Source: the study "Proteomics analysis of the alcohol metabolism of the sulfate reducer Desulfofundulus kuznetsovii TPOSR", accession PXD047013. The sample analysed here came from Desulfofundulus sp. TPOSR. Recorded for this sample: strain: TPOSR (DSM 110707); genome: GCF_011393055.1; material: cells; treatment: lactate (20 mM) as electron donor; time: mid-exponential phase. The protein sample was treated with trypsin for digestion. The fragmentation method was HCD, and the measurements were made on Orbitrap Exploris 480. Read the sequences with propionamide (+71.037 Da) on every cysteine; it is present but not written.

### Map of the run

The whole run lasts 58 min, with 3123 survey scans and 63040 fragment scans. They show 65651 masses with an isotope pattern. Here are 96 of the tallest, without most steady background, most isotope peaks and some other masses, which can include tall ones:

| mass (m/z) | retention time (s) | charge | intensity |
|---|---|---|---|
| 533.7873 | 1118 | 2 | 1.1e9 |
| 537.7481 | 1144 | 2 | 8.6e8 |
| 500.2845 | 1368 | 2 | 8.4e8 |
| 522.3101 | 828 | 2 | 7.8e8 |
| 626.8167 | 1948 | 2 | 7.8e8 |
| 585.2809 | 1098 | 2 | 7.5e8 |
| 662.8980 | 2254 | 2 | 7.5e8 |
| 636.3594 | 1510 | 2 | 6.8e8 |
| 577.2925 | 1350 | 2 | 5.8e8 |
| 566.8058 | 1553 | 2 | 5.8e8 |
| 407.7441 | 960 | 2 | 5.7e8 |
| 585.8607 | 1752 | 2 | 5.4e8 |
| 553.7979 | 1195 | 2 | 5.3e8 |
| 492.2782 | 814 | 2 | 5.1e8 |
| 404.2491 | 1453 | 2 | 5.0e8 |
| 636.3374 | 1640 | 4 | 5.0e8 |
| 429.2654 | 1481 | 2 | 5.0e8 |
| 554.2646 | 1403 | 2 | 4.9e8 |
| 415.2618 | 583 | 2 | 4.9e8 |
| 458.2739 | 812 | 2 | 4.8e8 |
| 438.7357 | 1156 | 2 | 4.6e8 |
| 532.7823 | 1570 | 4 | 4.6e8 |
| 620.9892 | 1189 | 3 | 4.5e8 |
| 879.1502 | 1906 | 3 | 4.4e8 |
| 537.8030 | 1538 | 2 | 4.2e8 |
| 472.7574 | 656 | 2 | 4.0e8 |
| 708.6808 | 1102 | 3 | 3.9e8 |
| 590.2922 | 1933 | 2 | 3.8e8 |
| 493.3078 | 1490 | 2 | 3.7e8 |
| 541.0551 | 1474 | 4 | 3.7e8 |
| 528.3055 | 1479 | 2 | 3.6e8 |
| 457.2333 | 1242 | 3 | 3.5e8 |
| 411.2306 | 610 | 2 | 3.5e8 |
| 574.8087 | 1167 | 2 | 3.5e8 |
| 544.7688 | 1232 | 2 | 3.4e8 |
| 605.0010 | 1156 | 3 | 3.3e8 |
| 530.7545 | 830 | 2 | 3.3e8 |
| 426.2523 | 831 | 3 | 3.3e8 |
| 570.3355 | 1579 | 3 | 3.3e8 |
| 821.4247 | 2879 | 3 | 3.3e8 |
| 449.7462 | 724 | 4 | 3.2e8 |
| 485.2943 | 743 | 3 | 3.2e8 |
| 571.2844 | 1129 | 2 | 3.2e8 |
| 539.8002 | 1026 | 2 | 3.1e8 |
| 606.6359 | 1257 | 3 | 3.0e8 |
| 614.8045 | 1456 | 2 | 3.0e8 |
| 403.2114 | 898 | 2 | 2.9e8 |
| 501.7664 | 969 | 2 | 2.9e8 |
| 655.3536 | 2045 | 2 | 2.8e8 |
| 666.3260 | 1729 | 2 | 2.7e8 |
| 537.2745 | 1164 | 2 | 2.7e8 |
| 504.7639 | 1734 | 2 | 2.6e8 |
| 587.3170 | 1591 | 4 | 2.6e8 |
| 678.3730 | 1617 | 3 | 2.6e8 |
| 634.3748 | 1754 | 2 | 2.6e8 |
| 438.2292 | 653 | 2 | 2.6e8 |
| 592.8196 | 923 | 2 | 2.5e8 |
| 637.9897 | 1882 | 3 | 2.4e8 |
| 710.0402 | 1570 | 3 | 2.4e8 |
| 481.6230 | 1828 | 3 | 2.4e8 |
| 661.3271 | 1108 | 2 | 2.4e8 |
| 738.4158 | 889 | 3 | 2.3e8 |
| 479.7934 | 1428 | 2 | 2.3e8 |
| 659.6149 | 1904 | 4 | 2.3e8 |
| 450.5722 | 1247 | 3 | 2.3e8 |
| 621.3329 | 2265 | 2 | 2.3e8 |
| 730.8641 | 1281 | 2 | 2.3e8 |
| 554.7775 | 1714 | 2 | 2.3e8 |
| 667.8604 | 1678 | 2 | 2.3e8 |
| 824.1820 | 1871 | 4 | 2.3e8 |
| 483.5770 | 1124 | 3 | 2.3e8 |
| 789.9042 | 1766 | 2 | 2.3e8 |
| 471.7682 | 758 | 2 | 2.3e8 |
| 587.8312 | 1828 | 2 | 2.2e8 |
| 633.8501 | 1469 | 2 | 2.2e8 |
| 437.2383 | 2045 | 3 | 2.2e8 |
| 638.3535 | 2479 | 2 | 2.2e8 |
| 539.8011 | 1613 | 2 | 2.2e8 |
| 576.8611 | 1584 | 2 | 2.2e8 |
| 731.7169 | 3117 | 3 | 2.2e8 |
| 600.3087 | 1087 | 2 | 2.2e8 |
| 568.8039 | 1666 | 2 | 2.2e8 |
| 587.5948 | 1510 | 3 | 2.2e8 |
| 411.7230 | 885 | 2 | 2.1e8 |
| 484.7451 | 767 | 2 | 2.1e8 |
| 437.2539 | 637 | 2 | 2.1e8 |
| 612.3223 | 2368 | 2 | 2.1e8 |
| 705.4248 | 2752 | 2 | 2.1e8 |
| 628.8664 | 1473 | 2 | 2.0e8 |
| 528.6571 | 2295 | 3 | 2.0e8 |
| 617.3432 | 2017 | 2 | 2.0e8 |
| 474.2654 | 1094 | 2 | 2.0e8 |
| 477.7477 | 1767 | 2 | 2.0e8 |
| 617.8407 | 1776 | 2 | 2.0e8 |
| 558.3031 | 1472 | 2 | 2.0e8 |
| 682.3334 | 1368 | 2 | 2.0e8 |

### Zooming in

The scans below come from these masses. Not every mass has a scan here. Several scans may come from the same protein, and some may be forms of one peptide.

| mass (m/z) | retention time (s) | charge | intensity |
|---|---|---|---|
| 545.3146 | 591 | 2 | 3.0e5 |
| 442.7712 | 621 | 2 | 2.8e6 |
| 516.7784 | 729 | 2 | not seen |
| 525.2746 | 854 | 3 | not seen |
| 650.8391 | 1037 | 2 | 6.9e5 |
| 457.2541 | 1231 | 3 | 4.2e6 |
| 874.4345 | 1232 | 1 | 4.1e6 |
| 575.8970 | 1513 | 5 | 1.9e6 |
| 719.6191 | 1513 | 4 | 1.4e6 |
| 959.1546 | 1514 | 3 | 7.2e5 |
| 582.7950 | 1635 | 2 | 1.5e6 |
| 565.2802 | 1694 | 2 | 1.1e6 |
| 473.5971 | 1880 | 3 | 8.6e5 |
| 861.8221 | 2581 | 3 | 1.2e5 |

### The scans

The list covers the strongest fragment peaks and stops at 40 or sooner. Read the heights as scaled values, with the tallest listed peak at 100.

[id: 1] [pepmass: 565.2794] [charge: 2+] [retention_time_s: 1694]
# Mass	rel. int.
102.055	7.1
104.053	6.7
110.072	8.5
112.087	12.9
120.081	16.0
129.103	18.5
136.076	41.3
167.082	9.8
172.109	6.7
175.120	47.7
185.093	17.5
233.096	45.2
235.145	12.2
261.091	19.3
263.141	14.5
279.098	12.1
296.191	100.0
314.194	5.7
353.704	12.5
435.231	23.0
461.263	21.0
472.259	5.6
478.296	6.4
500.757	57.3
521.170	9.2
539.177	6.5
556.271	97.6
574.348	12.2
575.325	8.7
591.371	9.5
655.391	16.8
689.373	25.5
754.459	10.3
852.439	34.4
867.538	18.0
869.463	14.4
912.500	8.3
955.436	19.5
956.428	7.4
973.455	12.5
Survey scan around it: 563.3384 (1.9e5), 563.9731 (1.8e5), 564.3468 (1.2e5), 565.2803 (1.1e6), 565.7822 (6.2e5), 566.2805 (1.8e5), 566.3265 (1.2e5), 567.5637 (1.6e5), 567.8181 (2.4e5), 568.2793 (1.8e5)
Labelled peaks: {"a1": 102.06, "immonium M": 104.05, "immonium R-NH3": 112.09, "immonium F": 120.08, "immonium Y": 136.08, "y1": 175.12, "a2": 233.10, "b2": 261.09, "int. YD": 279.10, "y4²⁺": 296.19, "y2-NH3": 314.19, "y5²⁺": 353.70, "y6²⁺": 435.23, "y3-NH3": 461.26, "y7²⁺": 500.76, "b4-H2O": 521.17, "b4": 539.18, "prec-H2O²⁺": 556.27, "y4-NH3": 574.35, "y4": 591.37, "y5-NH3": 689.37, "y6-NH3": 852.44, "y6": 869.46, "b7": 955.44}
Proposed sequence: EMYDIFRR - 99%
Protein: DUF499 domain-containing protein (GFC01_12375, A0A6N7ISI3, Desulfofundulus thermobenzoicus)

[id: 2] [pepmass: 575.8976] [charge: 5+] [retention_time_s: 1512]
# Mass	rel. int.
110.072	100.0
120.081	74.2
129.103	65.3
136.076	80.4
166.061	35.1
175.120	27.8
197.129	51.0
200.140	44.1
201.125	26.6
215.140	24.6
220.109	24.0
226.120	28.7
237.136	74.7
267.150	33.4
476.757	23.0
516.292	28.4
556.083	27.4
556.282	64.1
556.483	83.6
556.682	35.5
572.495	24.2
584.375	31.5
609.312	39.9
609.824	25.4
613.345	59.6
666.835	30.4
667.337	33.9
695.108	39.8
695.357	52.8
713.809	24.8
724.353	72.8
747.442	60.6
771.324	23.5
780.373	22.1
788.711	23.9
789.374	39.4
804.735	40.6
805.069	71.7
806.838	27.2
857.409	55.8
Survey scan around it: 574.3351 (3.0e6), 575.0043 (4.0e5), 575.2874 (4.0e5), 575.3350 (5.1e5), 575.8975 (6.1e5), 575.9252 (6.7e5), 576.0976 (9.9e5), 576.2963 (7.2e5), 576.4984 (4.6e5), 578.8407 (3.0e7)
Labelled peaks: {"immonium H": 110.07, "immonium F": 120.08, "y1-H2O": 129.10, "immonium Y": 136.08, "b2": 237.14, "y9²⁺": 516.29, "y24⁵⁺": 556.08, "y24⁵⁺ 13C": 556.28, "y24⁵⁺ 13C2": 556.48, "y24⁵⁺ 13C3": 556.68, "prec-NH3⁵⁺": 572.50, "y6": 584.38, "y11²⁺": 609.31, "y12²⁺": 666.84, "y12²⁺ 13C": 667.34, "y13²⁺": 724.35, "y7": 747.44, "y21³⁺": 804.74, "y21³⁺ 13C": 805.07}
Proposed sequence: VHNLPERPKDIEDDGEFHYAVLGPK - 90%
Protein: DUF499 domain-containing protein (GFC01_12375, A0A6N7ISI3, Desulfofundulus thermobenzoicus)

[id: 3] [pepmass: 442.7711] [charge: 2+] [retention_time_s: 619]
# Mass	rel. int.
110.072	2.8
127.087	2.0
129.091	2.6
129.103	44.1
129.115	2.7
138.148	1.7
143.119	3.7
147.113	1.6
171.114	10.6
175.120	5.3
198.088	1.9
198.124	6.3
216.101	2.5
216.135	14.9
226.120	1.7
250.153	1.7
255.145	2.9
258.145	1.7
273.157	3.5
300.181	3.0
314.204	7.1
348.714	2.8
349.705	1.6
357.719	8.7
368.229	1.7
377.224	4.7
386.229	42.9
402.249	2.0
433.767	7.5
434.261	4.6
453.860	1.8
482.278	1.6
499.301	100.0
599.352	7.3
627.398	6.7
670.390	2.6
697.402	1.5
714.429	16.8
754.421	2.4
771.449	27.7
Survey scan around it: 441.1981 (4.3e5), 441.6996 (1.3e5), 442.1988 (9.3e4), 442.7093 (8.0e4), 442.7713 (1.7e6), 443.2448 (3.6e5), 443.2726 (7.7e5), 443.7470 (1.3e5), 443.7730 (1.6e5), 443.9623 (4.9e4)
Labelled peaks: {"immonium R": 129.12, "a2": 143.12, "b2": 171.11, "y1": 175.12, "int. SK-H2O": 198.12, "int. SK": 216.14, "y4²⁺": 250.15, "int. GSK-H2O": 255.15, "b3": 258.15, "int. GSK": 273.16, "y5²⁺": 314.20, "y6-H2O²⁺": 348.71, "y6²⁺": 357.72, "b4-H2O": 368.23, "y7-H2O²⁺": 377.22, "y7²⁺": 386.23, "y3": 402.25, "prec-H2O²⁺": 433.77, "prec-NH3²⁺": 434.26, "y4-NH3": 482.28, "y4": 499.30, "y5": 627.40, "y6-NH3": 697.40, "y6": 714.43, "y7-NH3": 754.42, "y7": 771.45}
Proposed sequence: LGSKPNLR - 99%
Protein: DUF499 domain-containing protein (GFC01_12375, A0A6N7ISI3, Desulfofundulus thermobenzoicus)

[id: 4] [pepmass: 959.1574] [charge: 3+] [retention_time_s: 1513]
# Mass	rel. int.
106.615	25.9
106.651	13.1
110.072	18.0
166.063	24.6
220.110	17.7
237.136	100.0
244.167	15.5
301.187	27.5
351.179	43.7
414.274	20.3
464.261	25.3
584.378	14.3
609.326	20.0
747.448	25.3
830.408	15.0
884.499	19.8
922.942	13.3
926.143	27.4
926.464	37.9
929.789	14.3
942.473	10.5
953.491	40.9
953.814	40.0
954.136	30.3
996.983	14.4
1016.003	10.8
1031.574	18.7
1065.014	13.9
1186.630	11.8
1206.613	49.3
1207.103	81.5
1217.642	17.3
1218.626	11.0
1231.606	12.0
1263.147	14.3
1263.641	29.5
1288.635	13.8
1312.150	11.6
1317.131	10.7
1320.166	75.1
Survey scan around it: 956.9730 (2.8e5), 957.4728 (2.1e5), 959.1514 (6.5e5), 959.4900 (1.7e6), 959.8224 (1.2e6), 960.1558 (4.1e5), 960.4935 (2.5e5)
Same neutral mass as scan 2, in a different charge state and at about the same time. Recurring here: scan 2's b2, y6, y7 and y11²⁺.
Labelled peaks: {"immonium H": 110.07, "b2": 237.14, "y2": 244.17, "y3": 301.19, "b3": 351.18, "y4": 414.27, "b4": 464.26, "y6": 584.38, "y11²⁺": 609.33, "y7": 747.45, "y8": 884.50, "b16²⁺": 922.94, "prec-NH3³⁺": 953.49, "y9": 1031.57, "b18²⁺": 1065.01, "b10": 1186.63, "y21²⁺": 1206.61, "y11": 1217.64, "b21²⁺": 1231.61, "y22²⁺": 1263.15, "y22²⁺ 13C": 1263.64, "y23²⁺": 1320.17}
Proposed sequence: VHNLPERPKDIEDDGEFHYAVLGPK - 99%
Protein: DUF499 domain-containing protein (GFC01_12375, A0A6N7ISI3, Desulfofundulus thermobenzoicus)

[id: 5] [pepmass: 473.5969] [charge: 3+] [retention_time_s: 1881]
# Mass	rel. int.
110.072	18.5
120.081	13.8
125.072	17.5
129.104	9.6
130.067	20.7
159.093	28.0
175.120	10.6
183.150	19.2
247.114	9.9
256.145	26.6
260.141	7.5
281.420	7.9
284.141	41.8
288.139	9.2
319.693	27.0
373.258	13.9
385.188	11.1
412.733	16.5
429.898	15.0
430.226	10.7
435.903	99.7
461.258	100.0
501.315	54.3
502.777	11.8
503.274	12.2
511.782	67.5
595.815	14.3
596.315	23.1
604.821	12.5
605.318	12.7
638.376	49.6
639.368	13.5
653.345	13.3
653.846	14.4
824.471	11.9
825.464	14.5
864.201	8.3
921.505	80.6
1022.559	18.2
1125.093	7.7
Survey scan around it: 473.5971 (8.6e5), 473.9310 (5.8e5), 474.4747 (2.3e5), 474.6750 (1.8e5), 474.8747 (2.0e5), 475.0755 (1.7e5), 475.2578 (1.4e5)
Labelled peaks: {"immonium H": 110.07, "immonium W": 159.09, "y1": 175.12, "a2": 183.15, "int. PW-CO": 256.15, "int. PW": 284.14, "y5²⁺": 319.69, "y3": 373.26, "int. PWT": 385.19, "y6²⁺": 412.73, "y10³⁺": 435.90, "y7²⁺": 461.26, "y4": 501.32, "y8-H2O²⁺": 502.78, "y8-NH3²⁺": 503.27, "y8²⁺": 511.78, "y9-H2O²⁺": 595.82, "y9-NH3²⁺": 596.32, "y9²⁺": 604.82, "y9²⁺ 13C": 605.32, "y5": 638.38, "y10²⁺": 653.35, "y10²⁺ 13C": 653.85, "y7": 921.51, "y8": 1022.56}
Proposed sequence: LPWTPWHQVVR - 99%
Protein: DUF499 domain-containing protein (GFC01_12375, A0A6N7ISI3, Desulfofundulus thermobenzoicus)

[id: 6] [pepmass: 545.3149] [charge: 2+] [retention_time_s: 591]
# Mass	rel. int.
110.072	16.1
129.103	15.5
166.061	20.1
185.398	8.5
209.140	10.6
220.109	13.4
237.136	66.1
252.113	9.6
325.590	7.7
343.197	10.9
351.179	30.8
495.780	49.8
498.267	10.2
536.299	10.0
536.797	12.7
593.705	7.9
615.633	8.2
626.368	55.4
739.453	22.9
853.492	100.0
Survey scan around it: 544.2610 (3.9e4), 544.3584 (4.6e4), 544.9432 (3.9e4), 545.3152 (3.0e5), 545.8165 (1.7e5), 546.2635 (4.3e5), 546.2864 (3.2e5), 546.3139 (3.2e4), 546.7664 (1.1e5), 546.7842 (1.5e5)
Labelled peaks: {"immonium H": 110.07, "y1-H2O": 129.10, "a2": 209.14, "b2": 237.14, "b3": 351.18, "y8²⁺": 495.78, "prec-NH3²⁺": 536.80, "y5": 626.37, "y6": 739.45, "y7": 853.49}
Proposed sequence: VHNLPERPK - 99%
Protein: DUF499 domain-containing protein (GFC01_12375, A0A6N7ISI3, Desulfofundulus thermobenzoicus)

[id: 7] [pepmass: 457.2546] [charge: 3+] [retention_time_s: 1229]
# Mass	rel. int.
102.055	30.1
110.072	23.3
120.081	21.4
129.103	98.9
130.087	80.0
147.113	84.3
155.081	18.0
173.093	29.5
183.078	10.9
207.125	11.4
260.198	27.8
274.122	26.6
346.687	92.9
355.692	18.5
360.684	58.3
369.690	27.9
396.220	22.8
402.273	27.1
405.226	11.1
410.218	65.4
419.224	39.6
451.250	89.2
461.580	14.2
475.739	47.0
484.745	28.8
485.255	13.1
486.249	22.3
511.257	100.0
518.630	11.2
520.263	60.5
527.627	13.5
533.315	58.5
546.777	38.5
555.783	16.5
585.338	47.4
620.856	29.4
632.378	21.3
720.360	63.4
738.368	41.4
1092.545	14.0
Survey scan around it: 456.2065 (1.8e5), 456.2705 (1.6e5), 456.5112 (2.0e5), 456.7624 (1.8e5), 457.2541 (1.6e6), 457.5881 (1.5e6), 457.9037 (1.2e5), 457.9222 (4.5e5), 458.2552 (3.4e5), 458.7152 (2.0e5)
Labelled peaks: {"a1": 102.06, "immonium H": 110.07, "immonium F": 120.08, "y1-H2O": 129.10, "y1-NH3": 130.09, "y1": 147.11, "a2": 173.09, "b2-H2O": 183.08, "y2": 260.20, "int. MAA": 274.12, "b6-H2O²⁺": 360.68, "b6²⁺": 369.69, "y4": 402.27, "b7-H2O²⁺": 410.22, "b7²⁺": 419.22, "prec-H2O³⁺": 451.25, "b8-H2O²⁺": 475.74, "b8²⁺": 484.75, "b4-H2O": 486.25, "b9-H2O²⁺": 511.26, "b9²⁺": 520.26, "y5": 533.32, "b10-H2O²⁺": 546.78, "b10²⁺": 555.78, "y10²⁺": 585.34, "y11²⁺": 620.86, "y6": 632.38, "b6-H2O": 720.36, "b6": 738.37, "b10-H2O": 1092.55}
Proposed sequence: EAFRPHVMAALK - 99%
Protein: DUF499 domain-containing protein (GFC01_12375, A0A6N7ISI3, Desulfofundulus thermobenzoicus)

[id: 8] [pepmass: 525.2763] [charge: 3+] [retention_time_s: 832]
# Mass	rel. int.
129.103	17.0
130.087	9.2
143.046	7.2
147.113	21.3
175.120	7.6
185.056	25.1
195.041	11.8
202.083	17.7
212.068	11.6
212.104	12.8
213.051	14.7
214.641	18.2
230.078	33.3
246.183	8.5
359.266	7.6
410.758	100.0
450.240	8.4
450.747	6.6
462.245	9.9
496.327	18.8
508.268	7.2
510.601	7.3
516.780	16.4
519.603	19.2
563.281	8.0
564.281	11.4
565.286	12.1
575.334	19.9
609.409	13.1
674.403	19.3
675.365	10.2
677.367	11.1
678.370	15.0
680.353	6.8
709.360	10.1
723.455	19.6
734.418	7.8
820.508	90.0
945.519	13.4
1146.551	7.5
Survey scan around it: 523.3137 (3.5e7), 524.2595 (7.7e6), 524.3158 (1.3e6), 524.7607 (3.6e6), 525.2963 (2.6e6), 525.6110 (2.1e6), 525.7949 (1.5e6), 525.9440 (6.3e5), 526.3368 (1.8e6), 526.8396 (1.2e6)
Labelled peaks: {"y1": 175.12, "y3²⁺": 214.64, "y8²⁺": 450.24, "prec-NH3³⁺": 519.60, "y6-NH3": 680.35, "y12²⁺": 709.36, "b10": 1146.55}
Proposed sequence: RFIEETTGPDRPR - 90%
Protein: DUF499 domain-containing protein (GFC01_12375, A0A6N7ISI3, Desulfofundulus thermobenzoicus)
Probably mixed in: DNPNIHLVK (2+, m/z 525.29): y1 147.11, b2 230.08, y2 246.18, y3 359.27, y4 496.33, y5 609.41, y6 723.46, y7 820.51

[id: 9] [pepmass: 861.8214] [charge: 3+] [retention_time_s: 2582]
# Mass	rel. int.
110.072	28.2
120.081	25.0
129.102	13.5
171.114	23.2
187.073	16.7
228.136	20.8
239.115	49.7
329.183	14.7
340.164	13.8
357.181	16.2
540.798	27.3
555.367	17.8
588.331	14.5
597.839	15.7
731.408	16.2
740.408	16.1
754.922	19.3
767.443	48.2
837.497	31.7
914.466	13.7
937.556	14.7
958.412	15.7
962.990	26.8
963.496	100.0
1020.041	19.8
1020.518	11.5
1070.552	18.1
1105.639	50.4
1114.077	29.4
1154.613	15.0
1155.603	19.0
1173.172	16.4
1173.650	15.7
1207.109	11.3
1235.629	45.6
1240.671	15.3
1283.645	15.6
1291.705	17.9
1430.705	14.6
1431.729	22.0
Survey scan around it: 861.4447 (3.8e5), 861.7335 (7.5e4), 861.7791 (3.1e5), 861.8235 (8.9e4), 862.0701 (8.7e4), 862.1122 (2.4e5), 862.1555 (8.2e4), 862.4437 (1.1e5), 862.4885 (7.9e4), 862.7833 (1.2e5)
Labelled peaks: {"immonium H": 110.07, "b2": 239.12, "b3": 340.16, "b9²⁺": 540.80, "y5": 555.37, "b10-H2O²⁺": 588.33, "y7": 767.44, "y9": 937.56, "y11": 1105.64, "y22²⁺": 1173.17, "y13": 1291.71}
Proposed sequence: THTLITLYHLVADPAGLPDLPAVR - 90%
Protein: DUF499 domain-containing protein (GFC01_12375, A0A6N7ISI3, Desulfofundulus thermobenzoicus)

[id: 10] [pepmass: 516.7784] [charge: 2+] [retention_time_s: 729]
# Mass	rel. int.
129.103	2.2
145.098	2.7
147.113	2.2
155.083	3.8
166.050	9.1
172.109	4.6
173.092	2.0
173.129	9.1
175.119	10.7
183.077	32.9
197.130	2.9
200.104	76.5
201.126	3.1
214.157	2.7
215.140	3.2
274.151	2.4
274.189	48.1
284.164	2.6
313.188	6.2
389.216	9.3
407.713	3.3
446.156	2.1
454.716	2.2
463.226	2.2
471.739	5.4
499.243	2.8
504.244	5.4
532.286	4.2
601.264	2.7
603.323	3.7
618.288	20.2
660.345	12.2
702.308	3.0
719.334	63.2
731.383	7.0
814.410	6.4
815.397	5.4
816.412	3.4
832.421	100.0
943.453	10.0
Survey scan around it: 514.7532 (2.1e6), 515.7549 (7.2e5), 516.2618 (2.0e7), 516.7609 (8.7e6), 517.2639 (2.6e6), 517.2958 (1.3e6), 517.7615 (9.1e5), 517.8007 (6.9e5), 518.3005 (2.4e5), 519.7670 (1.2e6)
Labelled peaks: {"a2": 173.13, "y1": 175.12, "int. AGA": 200.10, "b2": 201.13, "b3-H2O": 284.16, "y10-H2O²⁺": 407.71, "y6": 532.29, "y7": 603.32, "y8": 660.35, "y9": 731.38, "y10-NH3": 815.40}
Proposed sequence: SLTAGASAAGAR - 99%
Protein: DUF499 domain-containing protein (GFC01_12375, A0A6N7ISI3, Desulfofundulus thermobenzoicus)

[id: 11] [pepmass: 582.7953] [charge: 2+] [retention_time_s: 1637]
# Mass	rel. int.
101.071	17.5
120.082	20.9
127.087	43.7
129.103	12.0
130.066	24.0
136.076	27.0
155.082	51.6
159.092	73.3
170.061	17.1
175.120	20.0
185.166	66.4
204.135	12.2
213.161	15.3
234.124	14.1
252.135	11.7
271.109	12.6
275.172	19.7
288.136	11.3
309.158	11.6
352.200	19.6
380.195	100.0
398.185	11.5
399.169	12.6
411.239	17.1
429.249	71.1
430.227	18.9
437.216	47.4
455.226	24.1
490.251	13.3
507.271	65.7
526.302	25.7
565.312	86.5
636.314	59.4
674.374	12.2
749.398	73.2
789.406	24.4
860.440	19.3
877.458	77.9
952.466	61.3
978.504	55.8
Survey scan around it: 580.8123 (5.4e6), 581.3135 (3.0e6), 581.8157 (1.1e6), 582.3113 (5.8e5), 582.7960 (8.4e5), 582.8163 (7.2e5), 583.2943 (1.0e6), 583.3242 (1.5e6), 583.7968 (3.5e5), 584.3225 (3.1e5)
Labelled peaks: {"immonium Q": 101.07, "immonium F": 120.08, "immonium W": 159.09, "y1": 175.12, "b2": 288.14, "b3-H2O": 398.19, "b3-NH3": 399.17, "y7-H2O²⁺": 430.23, "y4": 507.27, "y5": 636.31, "y6": 749.40, "y7": 877.46, "y8": 978.50}
Proposed sequence: WTQLEGFQR - 99%
Protein: DUF499 domain-containing protein (GFC01_12375, A0A6N7ISI3, Desulfofundulus thermobenzoicus)
Probably mixed in: VIYDAIEDVK (2+, m/z 582.82): b2 213.16, y4 490.25, y6 674.37, y7 789.41, y8 952.47

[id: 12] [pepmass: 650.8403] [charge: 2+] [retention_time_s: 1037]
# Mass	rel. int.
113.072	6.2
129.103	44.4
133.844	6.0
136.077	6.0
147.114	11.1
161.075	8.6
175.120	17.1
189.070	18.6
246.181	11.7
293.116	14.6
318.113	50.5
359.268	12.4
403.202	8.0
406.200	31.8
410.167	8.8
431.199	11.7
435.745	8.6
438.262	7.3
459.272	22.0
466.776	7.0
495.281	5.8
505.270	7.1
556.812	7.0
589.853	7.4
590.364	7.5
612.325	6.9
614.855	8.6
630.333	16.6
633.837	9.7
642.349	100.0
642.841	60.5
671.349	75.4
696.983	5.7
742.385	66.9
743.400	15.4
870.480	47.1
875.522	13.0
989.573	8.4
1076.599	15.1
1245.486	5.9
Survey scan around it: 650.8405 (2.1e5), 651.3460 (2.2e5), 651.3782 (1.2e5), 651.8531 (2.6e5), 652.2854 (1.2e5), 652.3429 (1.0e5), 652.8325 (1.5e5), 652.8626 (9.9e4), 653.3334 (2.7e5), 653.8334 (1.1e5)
Labelled peaks: {"a2": 161.08, "y1": 175.12, "b2": 189.07, "b3": 318.11, "a4": 403.20, "b4": 431.20, "y8²⁺": 435.75, "y4": 459.27, "y10²⁺": 556.81, "b6-H2O": 612.33, "b6": 630.33, "y6": 671.35, "y7": 742.39, "y8": 870.48}
Proposed sequence: GMEIKAPDGQVR - 99%
Protein: DUF499 domain-containing protein (GFC01_12375, A0A6N7ISI3, Desulfofundulus thermobenzoicus)

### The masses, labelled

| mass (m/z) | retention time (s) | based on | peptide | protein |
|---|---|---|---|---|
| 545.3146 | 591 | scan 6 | VHNLPERPK | DUF499 domain-containing protein (A0A6N7ISI3) |
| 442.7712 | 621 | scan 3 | LGSKPNLR | DUF499 domain-containing protein (A0A6N7ISI3) |
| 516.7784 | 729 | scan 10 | SLTAGASAAGAR | DUF499 domain-containing protein (A0A6N7ISI3) |
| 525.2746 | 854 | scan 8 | RFIEETTGPDRPR | DUF499 domain-containing protein (A0A6N7ISI3) |
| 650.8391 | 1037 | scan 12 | GMEIKAPDGQVR | DUF499 domain-containing protein (A0A6N7ISI3) |
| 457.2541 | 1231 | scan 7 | EAFRPHVMAALK | DUF499 domain-containing protein (A0A6N7ISI3) |
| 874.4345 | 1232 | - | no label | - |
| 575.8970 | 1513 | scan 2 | VHNLPERPKDIEDDGEFHYAVLGPK | DUF499 domain-containing protein (A0A6N7ISI3) |
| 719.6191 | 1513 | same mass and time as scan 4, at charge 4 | VHNLPERPKDIEDDGEFHYAVLGPK | DUF499 domain-containing protein (A0A6N7ISI3) |
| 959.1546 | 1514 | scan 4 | VHNLPERPKDIEDDGEFHYAVLGPK | DUF499 domain-containing protein (A0A6N7ISI3) |
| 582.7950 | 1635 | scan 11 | WTQLEGFQR | DUF499 domain-containing protein (A0A6N7ISI3) |
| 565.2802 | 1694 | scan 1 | EMYDIFRR | DUF499 domain-containing protein (A0A6N7ISI3) |
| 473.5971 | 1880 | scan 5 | LPWTPWHQVVR | DUF499 domain-containing protein (A0A6N7ISI3) |
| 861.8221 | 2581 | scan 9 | THTLITLYHLVADPAGLPDLPAVR | DUF499 domain-containing protein (A0A6N7ISI3) |

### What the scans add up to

- Scans 1, 2, 3, 4, 5, 6, 7, 8, 9, 10, 11 and 12: 11 peptides of DUF499 domain-containing protein (GFC01_12375, A0A6N7ISI3, Desulfofundulus thermobenzoicus). These scans cover residues 4-14, 92-115, 143-154, 274-281, 313-324, 362-370, 532-539, 567-603 and 617-629 of its 1104 residues.